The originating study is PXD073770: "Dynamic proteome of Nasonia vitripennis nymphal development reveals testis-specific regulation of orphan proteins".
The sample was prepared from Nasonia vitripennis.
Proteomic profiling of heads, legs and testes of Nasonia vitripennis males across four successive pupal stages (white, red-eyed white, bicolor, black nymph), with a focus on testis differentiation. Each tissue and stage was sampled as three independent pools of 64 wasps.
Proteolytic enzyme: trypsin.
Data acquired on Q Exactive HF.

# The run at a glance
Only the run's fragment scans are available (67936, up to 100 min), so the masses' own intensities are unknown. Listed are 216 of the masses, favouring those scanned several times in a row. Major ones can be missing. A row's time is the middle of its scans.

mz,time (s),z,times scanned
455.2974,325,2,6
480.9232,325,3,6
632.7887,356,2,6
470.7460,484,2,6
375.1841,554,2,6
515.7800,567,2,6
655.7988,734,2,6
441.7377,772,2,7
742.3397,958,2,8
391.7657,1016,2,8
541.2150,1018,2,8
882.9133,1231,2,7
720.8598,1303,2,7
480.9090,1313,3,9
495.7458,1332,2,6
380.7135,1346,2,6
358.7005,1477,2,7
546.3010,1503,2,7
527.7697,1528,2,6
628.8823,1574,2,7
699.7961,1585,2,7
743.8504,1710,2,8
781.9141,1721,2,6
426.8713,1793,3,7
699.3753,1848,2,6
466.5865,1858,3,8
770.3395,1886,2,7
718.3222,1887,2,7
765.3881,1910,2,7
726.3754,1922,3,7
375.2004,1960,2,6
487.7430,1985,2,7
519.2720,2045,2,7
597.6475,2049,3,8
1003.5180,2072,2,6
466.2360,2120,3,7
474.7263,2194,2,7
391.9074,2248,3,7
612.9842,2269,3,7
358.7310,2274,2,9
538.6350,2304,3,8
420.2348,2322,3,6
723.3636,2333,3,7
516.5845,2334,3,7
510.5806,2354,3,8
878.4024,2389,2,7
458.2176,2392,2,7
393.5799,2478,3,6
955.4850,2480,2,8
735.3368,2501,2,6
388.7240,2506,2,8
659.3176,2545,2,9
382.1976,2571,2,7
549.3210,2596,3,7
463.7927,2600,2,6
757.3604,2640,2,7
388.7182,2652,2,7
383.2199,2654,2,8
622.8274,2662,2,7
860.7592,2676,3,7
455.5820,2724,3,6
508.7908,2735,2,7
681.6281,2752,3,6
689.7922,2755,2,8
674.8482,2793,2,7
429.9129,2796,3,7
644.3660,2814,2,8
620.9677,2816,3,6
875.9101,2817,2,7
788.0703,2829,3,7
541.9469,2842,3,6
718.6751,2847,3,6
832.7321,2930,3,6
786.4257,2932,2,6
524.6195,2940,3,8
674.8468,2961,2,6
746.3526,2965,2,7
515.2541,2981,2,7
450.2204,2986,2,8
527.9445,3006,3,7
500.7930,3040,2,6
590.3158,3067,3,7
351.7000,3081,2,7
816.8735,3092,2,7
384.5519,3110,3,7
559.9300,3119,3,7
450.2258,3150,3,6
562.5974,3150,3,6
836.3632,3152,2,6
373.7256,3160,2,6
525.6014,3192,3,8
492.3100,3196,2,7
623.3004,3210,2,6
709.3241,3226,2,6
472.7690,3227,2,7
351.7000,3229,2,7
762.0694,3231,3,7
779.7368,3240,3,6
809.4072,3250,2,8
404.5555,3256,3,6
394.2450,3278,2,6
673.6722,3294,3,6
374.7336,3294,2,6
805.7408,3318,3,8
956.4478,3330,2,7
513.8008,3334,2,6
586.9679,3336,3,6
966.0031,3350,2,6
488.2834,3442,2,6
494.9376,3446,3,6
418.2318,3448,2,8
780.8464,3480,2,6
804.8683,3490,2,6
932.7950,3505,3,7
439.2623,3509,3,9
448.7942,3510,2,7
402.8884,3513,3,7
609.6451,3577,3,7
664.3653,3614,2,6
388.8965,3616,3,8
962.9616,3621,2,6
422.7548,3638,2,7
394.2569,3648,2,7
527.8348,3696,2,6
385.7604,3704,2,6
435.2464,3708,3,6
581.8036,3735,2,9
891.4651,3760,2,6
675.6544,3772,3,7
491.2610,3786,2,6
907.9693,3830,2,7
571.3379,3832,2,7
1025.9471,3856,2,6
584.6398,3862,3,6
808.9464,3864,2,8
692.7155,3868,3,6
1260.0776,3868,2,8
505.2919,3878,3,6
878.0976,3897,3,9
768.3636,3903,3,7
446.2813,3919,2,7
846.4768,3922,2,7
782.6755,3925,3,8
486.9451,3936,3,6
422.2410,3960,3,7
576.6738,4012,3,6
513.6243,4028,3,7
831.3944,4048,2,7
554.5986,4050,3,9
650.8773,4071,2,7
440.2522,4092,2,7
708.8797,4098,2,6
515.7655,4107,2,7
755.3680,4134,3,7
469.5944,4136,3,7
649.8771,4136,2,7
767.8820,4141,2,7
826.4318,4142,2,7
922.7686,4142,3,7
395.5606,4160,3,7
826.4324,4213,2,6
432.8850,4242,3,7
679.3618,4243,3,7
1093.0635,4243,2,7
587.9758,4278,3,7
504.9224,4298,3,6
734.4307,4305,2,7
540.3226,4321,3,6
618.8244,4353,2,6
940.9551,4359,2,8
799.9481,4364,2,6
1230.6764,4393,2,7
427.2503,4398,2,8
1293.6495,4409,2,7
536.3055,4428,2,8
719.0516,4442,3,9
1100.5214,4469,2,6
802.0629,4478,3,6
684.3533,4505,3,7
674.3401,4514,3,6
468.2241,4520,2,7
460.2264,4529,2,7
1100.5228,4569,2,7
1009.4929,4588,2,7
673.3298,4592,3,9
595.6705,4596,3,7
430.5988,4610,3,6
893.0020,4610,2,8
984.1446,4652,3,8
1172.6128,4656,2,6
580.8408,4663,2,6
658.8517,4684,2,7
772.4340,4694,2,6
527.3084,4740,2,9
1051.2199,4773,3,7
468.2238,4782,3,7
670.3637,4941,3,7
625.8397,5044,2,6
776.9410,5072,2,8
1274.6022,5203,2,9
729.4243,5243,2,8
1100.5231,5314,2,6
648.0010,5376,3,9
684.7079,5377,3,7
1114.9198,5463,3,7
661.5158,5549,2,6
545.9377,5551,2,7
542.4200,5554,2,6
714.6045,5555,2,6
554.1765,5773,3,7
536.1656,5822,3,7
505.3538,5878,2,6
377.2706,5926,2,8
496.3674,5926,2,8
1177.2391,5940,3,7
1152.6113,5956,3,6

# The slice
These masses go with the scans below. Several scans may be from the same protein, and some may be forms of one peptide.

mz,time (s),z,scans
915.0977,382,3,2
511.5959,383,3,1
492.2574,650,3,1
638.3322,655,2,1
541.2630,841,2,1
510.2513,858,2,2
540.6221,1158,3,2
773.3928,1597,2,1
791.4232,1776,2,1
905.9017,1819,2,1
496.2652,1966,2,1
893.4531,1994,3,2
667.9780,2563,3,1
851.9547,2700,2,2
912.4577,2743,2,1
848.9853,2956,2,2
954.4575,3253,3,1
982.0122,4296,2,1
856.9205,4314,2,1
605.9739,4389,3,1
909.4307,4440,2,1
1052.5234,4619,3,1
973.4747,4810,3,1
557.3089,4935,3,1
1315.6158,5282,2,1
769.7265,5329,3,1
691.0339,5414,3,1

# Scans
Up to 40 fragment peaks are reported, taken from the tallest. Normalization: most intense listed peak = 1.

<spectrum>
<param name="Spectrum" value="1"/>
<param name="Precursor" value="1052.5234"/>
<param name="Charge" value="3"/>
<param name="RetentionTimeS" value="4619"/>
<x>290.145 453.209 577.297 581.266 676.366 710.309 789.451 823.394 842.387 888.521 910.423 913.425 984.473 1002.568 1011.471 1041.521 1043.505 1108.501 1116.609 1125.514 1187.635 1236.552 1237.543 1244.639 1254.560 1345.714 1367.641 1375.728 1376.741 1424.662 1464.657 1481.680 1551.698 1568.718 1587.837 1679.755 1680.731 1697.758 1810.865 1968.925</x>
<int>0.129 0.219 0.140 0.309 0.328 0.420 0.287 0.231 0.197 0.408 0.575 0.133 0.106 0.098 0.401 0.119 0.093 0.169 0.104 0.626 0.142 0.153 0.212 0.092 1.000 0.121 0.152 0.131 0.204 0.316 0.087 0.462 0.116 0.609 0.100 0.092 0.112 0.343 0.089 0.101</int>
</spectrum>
Assignments:
290.145: y2 +DR
453.209: y3 +Y
581.266: y4 +Q
710.309: y5 +E
823.394: y6 +L
910.423: y7 +S
1011.471: y8 +T
1125.514: y9 +N
1254.560: y10 +E
1367.641: y11 +I
1424.662: y12 +G
1481.680: y13 +G
1568.718: y14 +S
1697.758: y15 +E
1968.925: y18 +GTL
577.297: b5
676.366: b6 +V
789.451: b7 +L
888.521: b8 +V
1002.568: b9 +N
1116.609: b10 +N
1187.635: b11 +A
1345.714: b13 +GT
1587.837: b15 +LE
1236.552: y10-18
1464.657: y13-17
1551.698: y14-17
1679.755: y15-18
1680.731: y15-17
Interpretation: YGKLDVLVNNAGTLESGGIENTSLEQYDR - 99%

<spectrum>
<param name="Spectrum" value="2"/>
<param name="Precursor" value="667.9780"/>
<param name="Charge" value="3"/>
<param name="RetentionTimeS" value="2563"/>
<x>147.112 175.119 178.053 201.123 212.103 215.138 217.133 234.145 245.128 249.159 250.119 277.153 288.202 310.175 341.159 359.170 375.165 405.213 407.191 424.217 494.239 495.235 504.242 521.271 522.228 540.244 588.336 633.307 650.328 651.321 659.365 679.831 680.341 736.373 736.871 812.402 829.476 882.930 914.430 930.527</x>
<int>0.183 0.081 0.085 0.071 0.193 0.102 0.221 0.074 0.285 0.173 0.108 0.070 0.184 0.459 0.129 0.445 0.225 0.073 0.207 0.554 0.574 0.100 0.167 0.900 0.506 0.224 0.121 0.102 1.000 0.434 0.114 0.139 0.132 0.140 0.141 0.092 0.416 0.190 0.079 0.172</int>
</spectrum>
Assignments:
147.112: y1 +K
234.145: y2 +S
812.402: y13^2+
914.430: y15^2+ +GM[Oxidation]
Interpretation: SSGM[Oxidation]SEDKLKEFFEHSK - 90%

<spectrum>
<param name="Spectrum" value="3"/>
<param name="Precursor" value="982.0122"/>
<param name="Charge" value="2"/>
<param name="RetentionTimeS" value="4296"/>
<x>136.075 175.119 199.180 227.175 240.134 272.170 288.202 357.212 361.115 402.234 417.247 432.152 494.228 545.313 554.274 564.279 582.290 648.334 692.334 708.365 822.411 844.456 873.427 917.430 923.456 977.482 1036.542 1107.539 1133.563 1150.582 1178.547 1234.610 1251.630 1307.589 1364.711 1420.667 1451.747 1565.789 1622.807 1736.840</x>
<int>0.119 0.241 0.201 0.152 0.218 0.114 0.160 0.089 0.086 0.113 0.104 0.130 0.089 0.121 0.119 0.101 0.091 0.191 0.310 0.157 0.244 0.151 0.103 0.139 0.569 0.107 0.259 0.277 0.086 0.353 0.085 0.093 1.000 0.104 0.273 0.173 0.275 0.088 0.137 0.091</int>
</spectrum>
Assignments:
175.119: y1 +R
288.202: y2 +I
417.247: y3 +E
708.365: y5 +YQ
822.411: y6 +N
923.456: y7 +T
1036.542: y8 +L
1150.582: y9 +N
1251.630: y10 +T
1364.711: y11 +I
1451.747: y12 +S
1565.789: y13 +N
1622.807: y14 +G
1736.840: y15 +N
227.175: b2 +LL
1133.563: y9-17
1234.610: y10-17
582.290: b6-17
199.180: a2
136.075: immonium Y
Interpretation: LLNGNSITNLTNYQEIR - 99%
Likely also present: C[Carbamidomethyl]AEAILENSGLDPEQYR (2+, m/z 982.95): b3 361.115, b4 432.152, y5 692.334, y10 1178.547, y11 1307.589, y12 1420.667

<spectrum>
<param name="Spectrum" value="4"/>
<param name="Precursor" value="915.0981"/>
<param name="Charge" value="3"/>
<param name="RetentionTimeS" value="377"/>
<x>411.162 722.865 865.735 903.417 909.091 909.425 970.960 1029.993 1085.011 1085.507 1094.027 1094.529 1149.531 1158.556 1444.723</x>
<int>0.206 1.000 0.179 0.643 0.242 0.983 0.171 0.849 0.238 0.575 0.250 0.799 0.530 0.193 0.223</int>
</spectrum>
Assignments: nothing assigned
Interpretation: unidentified

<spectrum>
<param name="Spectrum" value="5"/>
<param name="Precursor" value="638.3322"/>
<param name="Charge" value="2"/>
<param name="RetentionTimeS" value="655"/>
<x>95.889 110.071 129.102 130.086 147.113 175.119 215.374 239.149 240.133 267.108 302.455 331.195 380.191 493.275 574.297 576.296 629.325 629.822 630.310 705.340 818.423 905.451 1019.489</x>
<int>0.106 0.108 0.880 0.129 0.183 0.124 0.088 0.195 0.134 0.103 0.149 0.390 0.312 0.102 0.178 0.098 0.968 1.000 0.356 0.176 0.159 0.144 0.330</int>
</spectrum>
Assignments:
147.113: y1 +K
331.195: y3 +PS
576.296: y6 +SSA
705.340: y7 +E
818.423: y8 +I
905.451: y9 +S
1019.489: y10 +N
574.297: y11^2+ +K
129.102: y1-18
130.086: y1-17
239.149: b2-18
240.133: b2-17
629.325: parent-18^2+
629.822: parent-17^2+
Interpretation: QKNSIESSAPSK - 99%

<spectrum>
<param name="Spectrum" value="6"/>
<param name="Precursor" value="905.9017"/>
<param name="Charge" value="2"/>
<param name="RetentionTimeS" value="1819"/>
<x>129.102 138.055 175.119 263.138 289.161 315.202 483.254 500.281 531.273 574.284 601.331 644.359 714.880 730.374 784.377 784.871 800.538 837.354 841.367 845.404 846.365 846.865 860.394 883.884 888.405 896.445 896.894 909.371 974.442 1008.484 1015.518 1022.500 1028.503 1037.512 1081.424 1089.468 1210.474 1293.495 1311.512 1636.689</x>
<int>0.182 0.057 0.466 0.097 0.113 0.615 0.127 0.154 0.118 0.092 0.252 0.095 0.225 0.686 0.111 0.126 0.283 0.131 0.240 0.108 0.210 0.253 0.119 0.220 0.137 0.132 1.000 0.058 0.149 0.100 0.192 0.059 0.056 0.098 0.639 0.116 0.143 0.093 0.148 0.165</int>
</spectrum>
Assignments:
175.119: y1 +R
500.281: y4 +PVE
601.331: y5 +T
730.374: y6 +E
845.404: y7 +D
974.442: y8 +E
1089.468: y9 +D
841.367: y13^2+
837.354: b6
1081.424: b8 +ED
1210.474: b9 +E
1311.512: b10 +T
1636.689: b13 +PVE
483.254: y4-17
1293.495: b10-18
896.894: parent-18^2+
Interpretation: ELYC[Carbamidomethyl]RDEDETPVER - 99%

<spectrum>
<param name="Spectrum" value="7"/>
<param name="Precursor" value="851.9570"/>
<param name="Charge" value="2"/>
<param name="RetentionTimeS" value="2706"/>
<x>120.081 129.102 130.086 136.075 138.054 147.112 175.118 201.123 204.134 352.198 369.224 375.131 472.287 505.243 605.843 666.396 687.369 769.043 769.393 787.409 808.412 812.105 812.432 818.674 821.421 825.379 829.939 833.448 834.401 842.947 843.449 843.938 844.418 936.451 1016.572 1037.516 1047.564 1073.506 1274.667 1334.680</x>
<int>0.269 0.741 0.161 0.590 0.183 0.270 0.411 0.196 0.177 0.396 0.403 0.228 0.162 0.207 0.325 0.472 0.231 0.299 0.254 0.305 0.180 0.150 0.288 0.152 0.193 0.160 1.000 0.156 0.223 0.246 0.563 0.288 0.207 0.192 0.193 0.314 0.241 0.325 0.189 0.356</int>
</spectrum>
Assignments:
175.118: y1 +R
369.224: y3 +PP
666.396: y6 +PVT
1037.516: b10
1334.680: b13 +PVT
352.198: y3-17
1047.564: y10-17
842.947: parent-18^2+
843.449: parent-17^2+
120.081: immonium F
136.075: immonium Y
Interpretation: FTYGGLNAGRPVTPPR - 60%; something else - 40%

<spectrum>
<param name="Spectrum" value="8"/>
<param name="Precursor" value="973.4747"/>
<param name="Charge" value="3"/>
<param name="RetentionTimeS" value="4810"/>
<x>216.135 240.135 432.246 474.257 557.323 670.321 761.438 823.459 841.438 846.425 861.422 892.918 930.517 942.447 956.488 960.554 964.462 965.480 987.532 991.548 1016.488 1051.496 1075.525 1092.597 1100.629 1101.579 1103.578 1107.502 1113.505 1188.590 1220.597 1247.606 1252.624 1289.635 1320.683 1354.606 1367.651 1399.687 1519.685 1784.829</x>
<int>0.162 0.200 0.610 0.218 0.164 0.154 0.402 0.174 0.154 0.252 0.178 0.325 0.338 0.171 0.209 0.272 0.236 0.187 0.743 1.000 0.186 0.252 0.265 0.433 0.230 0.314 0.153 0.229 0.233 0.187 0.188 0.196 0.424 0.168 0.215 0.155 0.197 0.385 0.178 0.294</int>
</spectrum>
Assignments:
823.459: y7
991.548: y9 +PA
1092.597: y10 +T
1252.624: y11 +C[Carbamidomethyl]
1399.687: y12 +F
216.135: b2 +SK
841.438: b8
Interpretation: SKLPNEATEMTGC[Carbamidomethyl]VFC[Carbamidomethyl]TPAFTSLVEK at M+1 - 85%; something else - 15%

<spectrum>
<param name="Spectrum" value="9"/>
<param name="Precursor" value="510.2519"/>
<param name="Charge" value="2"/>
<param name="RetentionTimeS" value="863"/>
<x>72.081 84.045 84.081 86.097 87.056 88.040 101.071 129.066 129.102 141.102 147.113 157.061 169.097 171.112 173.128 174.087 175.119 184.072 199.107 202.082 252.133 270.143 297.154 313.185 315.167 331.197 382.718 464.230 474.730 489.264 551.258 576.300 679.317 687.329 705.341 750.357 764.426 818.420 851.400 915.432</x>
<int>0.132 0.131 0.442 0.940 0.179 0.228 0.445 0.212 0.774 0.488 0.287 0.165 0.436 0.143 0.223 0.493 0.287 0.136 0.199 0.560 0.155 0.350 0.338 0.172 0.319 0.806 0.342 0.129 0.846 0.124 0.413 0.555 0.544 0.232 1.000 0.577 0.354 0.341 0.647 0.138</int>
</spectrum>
Compared with scan 5, this peptide measures about 256.16 Da lighter. Recurring here: that scan's y1, y3, y6, y7 and y8.
Assignments:
147.113: y1 +K
331.197: y3 +PS
489.264: y5 +SA
576.300: y6 +S
705.341: y7 +E
818.420: y8 +I
202.082: b2 +NS
315.167: b3 +I
129.102: y1-18
313.185: y3-18
687.329: y7-18
184.072: b2-18
297.154: b3-18
87.056: a1
174.087: a2
84.045: immonium E-18
84.081: immonium K-17
86.097: immonium L/I
Interpretation: NSIESSAPSK - 99%
Likely also present: APTAQSSMAR (2+, m/z 510.25): b2 169.097, y1 175.119, b3 270.143, y4 464.230, y5 551.258, y6 679.317, y7 750.357, y8 851.400

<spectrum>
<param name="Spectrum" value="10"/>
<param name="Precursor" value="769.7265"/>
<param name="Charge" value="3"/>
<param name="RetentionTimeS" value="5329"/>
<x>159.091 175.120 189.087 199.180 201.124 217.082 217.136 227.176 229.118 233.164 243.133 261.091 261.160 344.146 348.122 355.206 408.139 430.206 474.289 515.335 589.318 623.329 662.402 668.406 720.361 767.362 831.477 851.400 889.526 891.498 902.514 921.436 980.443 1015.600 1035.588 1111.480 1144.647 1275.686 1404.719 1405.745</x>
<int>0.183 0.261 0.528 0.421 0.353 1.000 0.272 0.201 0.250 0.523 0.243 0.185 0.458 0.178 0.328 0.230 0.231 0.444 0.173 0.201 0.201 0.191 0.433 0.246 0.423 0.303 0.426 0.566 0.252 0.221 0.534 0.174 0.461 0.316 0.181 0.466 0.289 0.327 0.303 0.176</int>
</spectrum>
Assignments:
355.206: y3 +HAK
668.406: y6 +SLL
831.477: y7 +Y
902.514: y8 +A
1015.600: y9 +I
1144.647: y10 +E
1275.686: y11 +M
1404.719: y12 +E
217.082: b2 +SE
348.122: b3 +M
201.124: y2-17
189.087: a2
Interpretation: SEMLESLLEMEIAYSLLHAK - 99%
Likely also present: FLYDEVPGFQMEMMDDLVK (3+, m/z 769.69): b2 261.160, y5 589.318, y6 720.361, b6 767.362, y7 851.400, b8 921.436, y8 980.443, y9 1111.480

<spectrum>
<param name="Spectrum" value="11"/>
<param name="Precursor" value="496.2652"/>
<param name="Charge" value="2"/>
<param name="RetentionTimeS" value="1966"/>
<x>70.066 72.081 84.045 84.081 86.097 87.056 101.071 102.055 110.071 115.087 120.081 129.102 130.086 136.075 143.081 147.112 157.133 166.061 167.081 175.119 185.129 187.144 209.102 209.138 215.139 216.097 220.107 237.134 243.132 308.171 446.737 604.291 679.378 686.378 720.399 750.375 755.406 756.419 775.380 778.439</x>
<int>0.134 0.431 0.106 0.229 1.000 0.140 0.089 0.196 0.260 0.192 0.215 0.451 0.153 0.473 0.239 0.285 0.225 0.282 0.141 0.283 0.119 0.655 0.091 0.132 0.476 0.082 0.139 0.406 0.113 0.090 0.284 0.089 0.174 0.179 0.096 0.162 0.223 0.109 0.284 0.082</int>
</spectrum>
Assignments:
147.112: y1 +K
720.399: y6
143.081: b2 +AA
129.102: y1-18
130.086: y1-17
115.087: a2
84.045: immonium E-18
84.081: immonium K-17
86.097: immonium L/I
87.056: immonium N
101.071: immonium Q
102.055: immonium E
120.081: immonium F
Interpretation: AAEFANQLK - 90%

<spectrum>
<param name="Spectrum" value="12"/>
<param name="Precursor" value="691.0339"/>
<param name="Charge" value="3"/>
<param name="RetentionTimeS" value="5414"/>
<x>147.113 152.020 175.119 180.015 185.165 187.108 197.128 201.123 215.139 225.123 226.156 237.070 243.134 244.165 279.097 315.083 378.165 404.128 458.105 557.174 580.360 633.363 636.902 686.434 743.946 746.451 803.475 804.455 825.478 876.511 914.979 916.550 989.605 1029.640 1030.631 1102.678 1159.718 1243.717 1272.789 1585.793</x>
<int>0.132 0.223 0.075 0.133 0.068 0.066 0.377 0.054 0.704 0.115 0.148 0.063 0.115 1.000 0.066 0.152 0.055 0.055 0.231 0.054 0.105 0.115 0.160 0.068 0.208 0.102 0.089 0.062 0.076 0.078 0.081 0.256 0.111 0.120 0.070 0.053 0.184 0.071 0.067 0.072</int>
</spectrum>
Assignments: nothing assigned
Interpretation: none found

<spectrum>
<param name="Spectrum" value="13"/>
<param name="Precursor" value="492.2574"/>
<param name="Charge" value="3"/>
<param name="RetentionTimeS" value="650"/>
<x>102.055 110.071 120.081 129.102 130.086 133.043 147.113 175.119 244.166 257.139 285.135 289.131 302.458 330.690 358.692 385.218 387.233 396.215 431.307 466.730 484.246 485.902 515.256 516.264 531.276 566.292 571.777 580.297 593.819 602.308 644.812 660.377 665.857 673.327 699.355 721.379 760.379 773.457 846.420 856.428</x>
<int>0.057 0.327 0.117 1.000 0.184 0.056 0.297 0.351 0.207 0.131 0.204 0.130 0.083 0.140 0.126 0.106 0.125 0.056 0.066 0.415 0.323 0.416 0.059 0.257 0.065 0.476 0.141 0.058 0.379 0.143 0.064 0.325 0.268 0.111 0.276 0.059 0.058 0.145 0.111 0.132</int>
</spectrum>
Assignments: nothing assigned
Interpretation: no confident match

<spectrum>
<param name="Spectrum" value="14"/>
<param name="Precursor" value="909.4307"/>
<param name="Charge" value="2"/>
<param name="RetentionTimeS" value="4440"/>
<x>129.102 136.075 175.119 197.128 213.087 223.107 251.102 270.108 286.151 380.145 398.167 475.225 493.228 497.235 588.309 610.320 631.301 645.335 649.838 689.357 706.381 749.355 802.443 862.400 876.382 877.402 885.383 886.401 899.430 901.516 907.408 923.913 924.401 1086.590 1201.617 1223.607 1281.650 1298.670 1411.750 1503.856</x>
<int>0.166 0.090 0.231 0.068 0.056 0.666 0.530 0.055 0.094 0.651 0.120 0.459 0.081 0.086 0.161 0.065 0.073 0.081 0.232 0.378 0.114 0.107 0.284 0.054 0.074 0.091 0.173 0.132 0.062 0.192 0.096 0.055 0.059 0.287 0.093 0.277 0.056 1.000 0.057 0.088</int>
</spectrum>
Assignments: nothing assigned
Interpretation: no confident match

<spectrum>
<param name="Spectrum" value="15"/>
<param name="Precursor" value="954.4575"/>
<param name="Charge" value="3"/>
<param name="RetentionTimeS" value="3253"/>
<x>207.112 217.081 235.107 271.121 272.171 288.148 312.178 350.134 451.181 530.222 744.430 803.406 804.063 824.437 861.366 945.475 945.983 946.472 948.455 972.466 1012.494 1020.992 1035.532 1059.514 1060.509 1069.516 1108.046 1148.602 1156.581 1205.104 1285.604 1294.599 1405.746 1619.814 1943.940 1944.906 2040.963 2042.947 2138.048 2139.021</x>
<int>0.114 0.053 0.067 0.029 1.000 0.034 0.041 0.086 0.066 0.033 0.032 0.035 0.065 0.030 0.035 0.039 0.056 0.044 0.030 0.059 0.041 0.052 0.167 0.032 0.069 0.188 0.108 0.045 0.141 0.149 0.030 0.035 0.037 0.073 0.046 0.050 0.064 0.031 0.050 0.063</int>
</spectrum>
Assignments: nothing assigned
Interpretation: none found

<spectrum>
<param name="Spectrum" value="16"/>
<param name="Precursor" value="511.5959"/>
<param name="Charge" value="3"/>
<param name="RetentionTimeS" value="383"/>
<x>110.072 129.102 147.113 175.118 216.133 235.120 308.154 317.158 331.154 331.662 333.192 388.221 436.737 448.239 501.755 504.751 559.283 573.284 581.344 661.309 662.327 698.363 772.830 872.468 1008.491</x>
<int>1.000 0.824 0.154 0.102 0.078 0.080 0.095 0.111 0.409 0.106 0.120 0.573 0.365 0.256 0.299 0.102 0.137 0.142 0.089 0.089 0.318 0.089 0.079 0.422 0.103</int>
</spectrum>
Assignments:
147.113: y1 +K
388.221: y4 +PGS
662.327: y6 +HH
872.468: y8 +PL
436.737: y8^2+
698.363: y12^2+
661.309: b5
331.154: b5^2+
1008.491: b8 +PLH
504.751: b8^2+
573.284: b9^2+ +H
129.102: y1-18
216.133: y2-18
110.072: immonium H
Interpretation: HKEHEPLHHPGSK - 99%

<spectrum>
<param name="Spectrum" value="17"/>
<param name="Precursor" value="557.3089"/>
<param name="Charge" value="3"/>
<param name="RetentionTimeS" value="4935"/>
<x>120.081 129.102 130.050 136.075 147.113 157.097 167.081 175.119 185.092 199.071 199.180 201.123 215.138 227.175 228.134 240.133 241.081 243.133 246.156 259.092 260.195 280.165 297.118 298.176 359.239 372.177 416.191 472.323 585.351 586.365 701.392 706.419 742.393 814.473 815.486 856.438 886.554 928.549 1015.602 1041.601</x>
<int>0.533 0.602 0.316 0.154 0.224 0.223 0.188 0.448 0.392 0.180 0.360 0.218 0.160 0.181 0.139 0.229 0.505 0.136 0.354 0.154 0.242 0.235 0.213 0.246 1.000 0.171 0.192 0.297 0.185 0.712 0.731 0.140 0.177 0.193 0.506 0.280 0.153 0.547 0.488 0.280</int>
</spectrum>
Assignments:
175.119: y1 +R
246.156: y2 +A
359.239: y3 +I
472.323: y4 +I
586.365: y5 +N
701.392: y6 +D
814.473: y7 +I
1041.601: y9 +LN
585.351: y10^2+ +K
706.419: y12^2+ +LE
130.050: b1 +[Acetyl]-S
259.092: b2 +E
372.177: b3 +L
742.393: b6 +EKL
856.438: b7 +N
241.081: b2-18
199.180: internal-II-28
215.138: internal-EL-28
227.175: internal-II
228.134: internal-LN
243.133: internal-EL
Interpretation: [Acetyl]-SELEKLNIDNIIAR - 99%

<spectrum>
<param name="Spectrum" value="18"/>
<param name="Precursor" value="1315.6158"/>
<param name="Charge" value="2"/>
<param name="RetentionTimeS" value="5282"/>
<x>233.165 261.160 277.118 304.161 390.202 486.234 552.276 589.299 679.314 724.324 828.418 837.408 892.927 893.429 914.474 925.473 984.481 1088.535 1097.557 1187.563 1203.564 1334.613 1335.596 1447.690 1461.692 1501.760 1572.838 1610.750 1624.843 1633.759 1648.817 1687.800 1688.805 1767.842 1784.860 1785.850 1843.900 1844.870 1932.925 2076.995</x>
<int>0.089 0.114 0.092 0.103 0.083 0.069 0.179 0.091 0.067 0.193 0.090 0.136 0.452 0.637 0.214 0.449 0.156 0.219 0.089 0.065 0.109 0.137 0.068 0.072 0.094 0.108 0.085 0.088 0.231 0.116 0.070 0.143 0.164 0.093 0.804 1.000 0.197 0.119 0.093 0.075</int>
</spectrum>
Assignments:
552.276: y4
724.324: y6 +GD
837.408: y7 +L
984.481: y8 +F
1097.557: y9 +L
1461.692: y12 +SNY
1687.800: y14 +PE
1784.860: y15 +P
892.927: y15^2+
261.160: b2 +LF
390.202: b3 +E
1767.842: y15-17
679.314: b6-18
233.165: a2
893.429: y15^2+ M+1
1688.805: y14 M+1
1785.850: y15 M+1
Interpretation: LFEYGSFPPESNYLFLGDYVDR at M+2 - 90%

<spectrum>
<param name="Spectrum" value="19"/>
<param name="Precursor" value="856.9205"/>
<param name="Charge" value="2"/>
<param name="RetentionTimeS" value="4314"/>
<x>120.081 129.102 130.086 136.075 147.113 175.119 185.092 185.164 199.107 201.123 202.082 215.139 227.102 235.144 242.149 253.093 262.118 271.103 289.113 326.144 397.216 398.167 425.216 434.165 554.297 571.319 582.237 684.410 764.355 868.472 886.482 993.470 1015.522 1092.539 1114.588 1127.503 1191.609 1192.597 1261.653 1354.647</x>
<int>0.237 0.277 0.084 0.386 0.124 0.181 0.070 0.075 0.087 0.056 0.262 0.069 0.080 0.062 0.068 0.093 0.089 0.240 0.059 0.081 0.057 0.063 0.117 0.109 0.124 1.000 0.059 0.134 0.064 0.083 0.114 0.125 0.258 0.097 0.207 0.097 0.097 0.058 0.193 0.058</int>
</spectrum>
Assignments: nothing assigned
Interpretation: not identified

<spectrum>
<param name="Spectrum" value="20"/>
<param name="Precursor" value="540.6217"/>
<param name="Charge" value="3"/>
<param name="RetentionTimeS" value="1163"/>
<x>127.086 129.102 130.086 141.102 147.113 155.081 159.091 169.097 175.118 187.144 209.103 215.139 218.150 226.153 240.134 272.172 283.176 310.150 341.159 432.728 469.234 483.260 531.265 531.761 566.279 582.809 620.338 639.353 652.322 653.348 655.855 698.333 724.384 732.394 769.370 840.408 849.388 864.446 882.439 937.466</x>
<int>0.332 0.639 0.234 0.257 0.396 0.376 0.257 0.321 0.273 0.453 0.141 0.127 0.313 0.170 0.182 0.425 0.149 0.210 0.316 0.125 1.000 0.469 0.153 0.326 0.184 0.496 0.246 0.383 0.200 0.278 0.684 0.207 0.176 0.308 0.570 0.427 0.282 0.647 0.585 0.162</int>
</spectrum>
Assignments:
147.113: y1 +K
218.150: y2 +A
620.338: y12^2+
655.855: y13^2+ +A
724.384: y14^2+ +H
483.260: y14^3+
310.150: b3 +ATH
652.322: b13^2+
129.102: y1-18
130.086: y1-17
155.081: b2-18
Interpretation: ATHALGRPGTPDEVAK - 90%

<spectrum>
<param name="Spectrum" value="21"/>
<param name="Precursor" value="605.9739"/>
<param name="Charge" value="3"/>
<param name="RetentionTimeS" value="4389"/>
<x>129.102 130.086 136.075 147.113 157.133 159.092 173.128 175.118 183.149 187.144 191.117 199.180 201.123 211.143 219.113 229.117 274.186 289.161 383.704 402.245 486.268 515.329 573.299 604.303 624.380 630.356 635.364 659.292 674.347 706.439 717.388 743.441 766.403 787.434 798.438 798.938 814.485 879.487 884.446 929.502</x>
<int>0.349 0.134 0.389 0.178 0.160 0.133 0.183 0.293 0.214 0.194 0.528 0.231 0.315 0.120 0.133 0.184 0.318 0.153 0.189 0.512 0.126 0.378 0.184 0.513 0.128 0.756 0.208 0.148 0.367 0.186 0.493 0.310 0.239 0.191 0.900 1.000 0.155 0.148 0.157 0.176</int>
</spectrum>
Assignments:
175.118: y1 +R
289.161: y2 +N
402.245: y3 +L
515.329: y4 +I
630.356: y5 +D
743.441: y6 +L
929.502: y8 +DA
659.292: b7
Interpretation: ADKADGTVEDALDILNR - 99%

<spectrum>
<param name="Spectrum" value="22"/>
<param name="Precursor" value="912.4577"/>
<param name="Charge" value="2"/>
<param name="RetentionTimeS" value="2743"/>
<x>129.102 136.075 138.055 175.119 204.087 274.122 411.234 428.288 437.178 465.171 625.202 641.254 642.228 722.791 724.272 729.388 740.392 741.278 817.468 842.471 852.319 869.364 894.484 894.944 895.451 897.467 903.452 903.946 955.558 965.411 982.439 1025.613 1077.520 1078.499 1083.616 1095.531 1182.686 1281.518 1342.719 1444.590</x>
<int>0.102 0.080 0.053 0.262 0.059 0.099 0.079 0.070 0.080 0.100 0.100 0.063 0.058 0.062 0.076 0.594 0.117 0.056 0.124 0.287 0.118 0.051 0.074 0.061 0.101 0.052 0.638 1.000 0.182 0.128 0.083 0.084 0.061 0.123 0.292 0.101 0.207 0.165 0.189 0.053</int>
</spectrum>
Assignments:
175.119: y1 +R
729.388: y6
842.471: y7 +L
955.558: y8 +I
1083.616: y9 +Q
1182.686: y10 +V
1342.719: y11 +C[Carbamidomethyl]
740.392: y12^2+ +H
642.228: b5
869.364: b7 +VQ
982.439: b8 +I
1095.531: b9 +L
465.171: b4-17
625.202: b5-17
724.272: b6-17
852.319: b7-17
965.411: b8-17
1077.520: b9-18
1078.499: b9-17
903.452: parent-18^2+
903.946: parent-17^2+
Interpretation: QSEHC[Carbamidomethyl]VQILPQTIDR - 99%

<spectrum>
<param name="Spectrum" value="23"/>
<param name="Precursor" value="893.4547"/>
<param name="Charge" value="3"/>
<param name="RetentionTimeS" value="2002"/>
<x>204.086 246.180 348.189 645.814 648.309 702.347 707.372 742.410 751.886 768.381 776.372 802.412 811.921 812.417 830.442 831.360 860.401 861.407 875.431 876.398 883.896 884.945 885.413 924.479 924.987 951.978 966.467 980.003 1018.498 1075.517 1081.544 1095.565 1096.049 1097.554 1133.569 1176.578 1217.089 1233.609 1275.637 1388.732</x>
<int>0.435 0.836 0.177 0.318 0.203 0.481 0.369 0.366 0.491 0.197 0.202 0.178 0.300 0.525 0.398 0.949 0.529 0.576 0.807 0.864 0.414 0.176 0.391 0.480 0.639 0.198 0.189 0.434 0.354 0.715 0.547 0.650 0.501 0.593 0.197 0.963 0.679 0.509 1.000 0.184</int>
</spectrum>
Assignments:
246.180: y2 +VK
776.372: y7
1018.498: y9 +EI
1075.517: y10 +G
1176.578: y11 +T
1275.637: y12 +V
1388.732: y13 +I
811.921: y15^2+ +PH
924.479: y17^2+ +PK
831.360: b7
645.814: b11^2+
702.347: b12^2+ +I
751.886: b13^2+ +V
802.412: b14^2+ +T
951.978: b17^2+ +GEI
1217.089: b22^2+
980.003: y18-18^2+
812.417: y15^2+ M+1
924.987: y17^2+ M+1
Interpretation: VADQC[Carbamidomethyl]KEPKPHIVTGEITNEADVK - 90%

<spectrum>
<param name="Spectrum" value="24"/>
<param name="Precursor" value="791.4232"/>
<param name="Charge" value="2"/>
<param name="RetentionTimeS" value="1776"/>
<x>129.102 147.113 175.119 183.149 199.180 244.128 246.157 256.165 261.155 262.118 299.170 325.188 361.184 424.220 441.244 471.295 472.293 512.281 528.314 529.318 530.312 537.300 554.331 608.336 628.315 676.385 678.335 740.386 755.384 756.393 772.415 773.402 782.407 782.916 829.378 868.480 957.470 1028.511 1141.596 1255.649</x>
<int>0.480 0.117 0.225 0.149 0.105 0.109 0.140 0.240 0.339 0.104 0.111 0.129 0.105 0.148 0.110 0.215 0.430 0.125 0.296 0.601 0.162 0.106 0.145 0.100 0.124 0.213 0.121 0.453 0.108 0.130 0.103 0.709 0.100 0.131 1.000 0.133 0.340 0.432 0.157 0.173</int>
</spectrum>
Assignments:
175.119: y1 +R
246.157: y2 +A
829.378: y7
957.470: y8 +K
1028.511: y9 +A
1141.596: y10 +L
1255.649: y11 +N
628.315: y11^2+
256.165: b3 +AAL
441.244: b5 +AN
554.331: b6 +L
424.220: b5-17
537.300: b6-17
608.336: b7-17
782.407: parent-18^2+
782.916: parent-17^2+
299.170: internal-LAN
Interpretation: AALANLAKPNENEAR - 99%

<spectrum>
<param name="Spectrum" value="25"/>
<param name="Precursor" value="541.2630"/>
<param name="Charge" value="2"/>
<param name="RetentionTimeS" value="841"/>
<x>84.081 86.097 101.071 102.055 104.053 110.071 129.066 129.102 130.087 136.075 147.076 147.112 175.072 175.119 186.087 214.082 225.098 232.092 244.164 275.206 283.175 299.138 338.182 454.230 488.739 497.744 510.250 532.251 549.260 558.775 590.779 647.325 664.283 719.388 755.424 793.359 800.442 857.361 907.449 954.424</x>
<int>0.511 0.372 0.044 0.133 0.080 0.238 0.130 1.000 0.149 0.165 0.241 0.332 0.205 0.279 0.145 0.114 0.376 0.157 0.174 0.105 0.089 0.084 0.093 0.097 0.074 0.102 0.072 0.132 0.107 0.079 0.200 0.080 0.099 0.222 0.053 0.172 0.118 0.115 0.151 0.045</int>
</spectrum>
Assignments:
147.112: y1 +K
719.388: y6
907.449: y8 +GM
454.230: y8^2+
497.744: y9^2+ +S
175.072: b2 +SS
232.092: b3 +G
129.102: y1-18
130.087: y1-17
488.739: y9-18^2+
214.082: b3-18
147.076: a2
532.251: parent-18^2+
84.081: immonium K-17
86.097: immonium L/I
102.055: immonium E
104.053: immonium M
Interpretation: SSGMSEDKLK - 98%

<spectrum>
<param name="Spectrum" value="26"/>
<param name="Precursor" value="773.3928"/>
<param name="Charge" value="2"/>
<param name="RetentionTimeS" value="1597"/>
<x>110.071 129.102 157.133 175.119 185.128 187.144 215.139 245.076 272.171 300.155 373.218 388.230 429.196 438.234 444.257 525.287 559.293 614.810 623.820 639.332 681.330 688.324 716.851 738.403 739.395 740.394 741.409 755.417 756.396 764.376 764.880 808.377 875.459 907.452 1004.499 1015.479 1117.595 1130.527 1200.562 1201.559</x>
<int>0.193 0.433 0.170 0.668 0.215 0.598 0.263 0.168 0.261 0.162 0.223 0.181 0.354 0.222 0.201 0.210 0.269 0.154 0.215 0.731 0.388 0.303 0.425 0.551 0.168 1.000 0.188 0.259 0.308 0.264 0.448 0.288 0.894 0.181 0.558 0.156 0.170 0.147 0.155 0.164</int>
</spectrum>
Assignments:
175.119: y1 +R
388.230: y3 +NV
525.287: y4 +H
639.332: y5 +N
738.403: y6 +V
875.459: y7 +H
438.234: y7^2+
1004.499: y8 +E
1117.595: y9 +L
559.293: y9^2+
623.820: y10^2+ +E
681.330: y11^2+ +D
716.851: y12^2+ +A
185.128: b2 +IA
300.155: b3 +D
429.196: b4 +E
808.377: b7 +LEH
907.452: b8 +V
614.810: y10-18^2+
157.133: a2
764.880: parent-17^2+
245.076: internal-DE
110.071: immonium H
Interpretation: IADELEHVNHNVR - 99%

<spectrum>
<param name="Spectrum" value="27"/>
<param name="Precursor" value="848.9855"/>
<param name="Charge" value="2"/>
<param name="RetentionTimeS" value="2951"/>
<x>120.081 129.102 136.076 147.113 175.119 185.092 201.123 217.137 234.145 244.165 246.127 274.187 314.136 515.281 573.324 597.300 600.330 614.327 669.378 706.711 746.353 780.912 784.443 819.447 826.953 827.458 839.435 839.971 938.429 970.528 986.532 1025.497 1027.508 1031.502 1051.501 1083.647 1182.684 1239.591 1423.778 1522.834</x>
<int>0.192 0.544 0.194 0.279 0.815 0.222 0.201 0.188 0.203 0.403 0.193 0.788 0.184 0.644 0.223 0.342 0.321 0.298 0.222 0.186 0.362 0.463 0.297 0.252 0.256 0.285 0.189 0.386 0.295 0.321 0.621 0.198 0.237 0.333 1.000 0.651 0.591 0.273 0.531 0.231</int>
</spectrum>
Assignments: nothing assigned
Interpretation: no reliable match

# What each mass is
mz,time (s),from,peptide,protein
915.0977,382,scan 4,unassigned,-
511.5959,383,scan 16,HKEHEPLHHPGSK,EF-hand domain-containing protein (A0A7M7ITB2)
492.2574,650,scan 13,unassigned,-
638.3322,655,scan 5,QKNSIESSAPSK,Dynactin subunit 2 (A0A7M7PW04)
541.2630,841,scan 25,SSGMSEDKLK,Ketoreductase domain-containing protein (A0A7M7LJY3)
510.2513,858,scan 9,NSIESSAPSK,Dynactin subunit 2 (A0A7M7PW04)
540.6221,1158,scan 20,ATHALGRPGTPDEVAK,Ketoreductase domain-containing protein (A0A7M7LJY3)
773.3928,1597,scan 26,IADELEHVNHNVR,EF-hand domain-containing protein (A0A7M7ITB2)
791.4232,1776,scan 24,AALANLAKPNENEAR,DNA topoisomerase (A0A7M7G757)
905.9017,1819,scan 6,ELYC[Carbamidomethyl]RDEDETPVER,Dynactin subunit 2 (A0A7M7PW04)
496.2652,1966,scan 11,AAEFANQLK,Dynactin subunit 2 (A0A7M7PW04)
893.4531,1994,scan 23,VADQC[Carbamidomethyl]KEPKPHIVTGEITNEADVK,Ketoreductase domain-containing protein (A0A7M7LJY3)
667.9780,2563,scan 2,SSGM[Oxidation]SEDKLKEFFEHSK,Ketoreductase domain-containing protein (A0A7M7LJY3)
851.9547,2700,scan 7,FTYGGLNAGRPVTPPR (uncertain),"Serine/threonine-protein phosphatase (A0A7M7G476), if the peptide is right"
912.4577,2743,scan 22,QSEHC[Carbamidomethyl]VQILPQTIDR,Dynactin subunit 2 (A0A7M7PW04)
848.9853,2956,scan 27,unassigned,-
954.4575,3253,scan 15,unassigned,-
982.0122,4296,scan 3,LLNGNSITNLTNYQEIR,Dynactin subunit 2 (A0A7M7PW04)
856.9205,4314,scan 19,unassigned,-
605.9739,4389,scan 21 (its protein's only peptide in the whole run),ADKADGTVEDALDILNR,Transketolase-like pyrimidine-binding domain-containing protein (A0A7M7G8R4) (rests on one peptide)
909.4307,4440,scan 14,unassigned,-
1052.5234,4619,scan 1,YGKLDVLVNNAGTLESGGIENTSLEQYDR,Ketoreductase domain-containing protein (A0A7M7LJY3)
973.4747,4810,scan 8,SKLPNEATEMTGC[Carbamidomethyl]VFC[Carbamidomethyl]TPAFTSLVEK at M+1,DNA topoisomerase (A0A7M7G757)
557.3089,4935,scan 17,[Acetyl]-SELEKLNIDNIIAR,Serine/threonine-protein phosphatase (A0A7M7G476)
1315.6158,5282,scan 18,LFEYGSFPPESNYLFLGDYVDR at M+2,Serine/threonine-protein phosphatase (A0A7M7G476)
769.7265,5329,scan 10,SEMLESLLEMEIAYSLLHAK,Poly [ADP-ribose] polymerase (A0A7M7GCP0)
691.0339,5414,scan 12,unassigned,-

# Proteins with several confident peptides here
- Scans 1, 2, 20, 23 and 25: 5 peptides of Ketoreductase domain-containing protein (A0A7M7LJY3). These scans cover residues 45-68, 78-106 and 191-223 of its 253 residues.
- Scans 3, 5, 6, 9, 11 and 22: 6 peptides of Dynactin subunit 2 (100122883, A0A7M7PW04). These scans cover residues 86-99, 152-168, 181-192, 321-335 and 346-354 of its 404 residues.
- Scans 8 and 24: 2 peptides of DNA topoisomerase (100117184, A0A7M7G757). These scans cover residues 160-174 and 787-812 of its 852 residues.
- Scans 16 and 26: 2 peptides of EF-hand domain-containing protein (100115765, A0A7M7ITB2). These scans cover residues 83-95 and 206-218 of its 576 residues.
- Scans 17 and 18: 2 peptides of Serine/threonine-protein phosphatase (100117237, A0A7M7G476). These scans cover residues 2-15 and 75-96 of its 328 residues. Scan 7 may belong here too.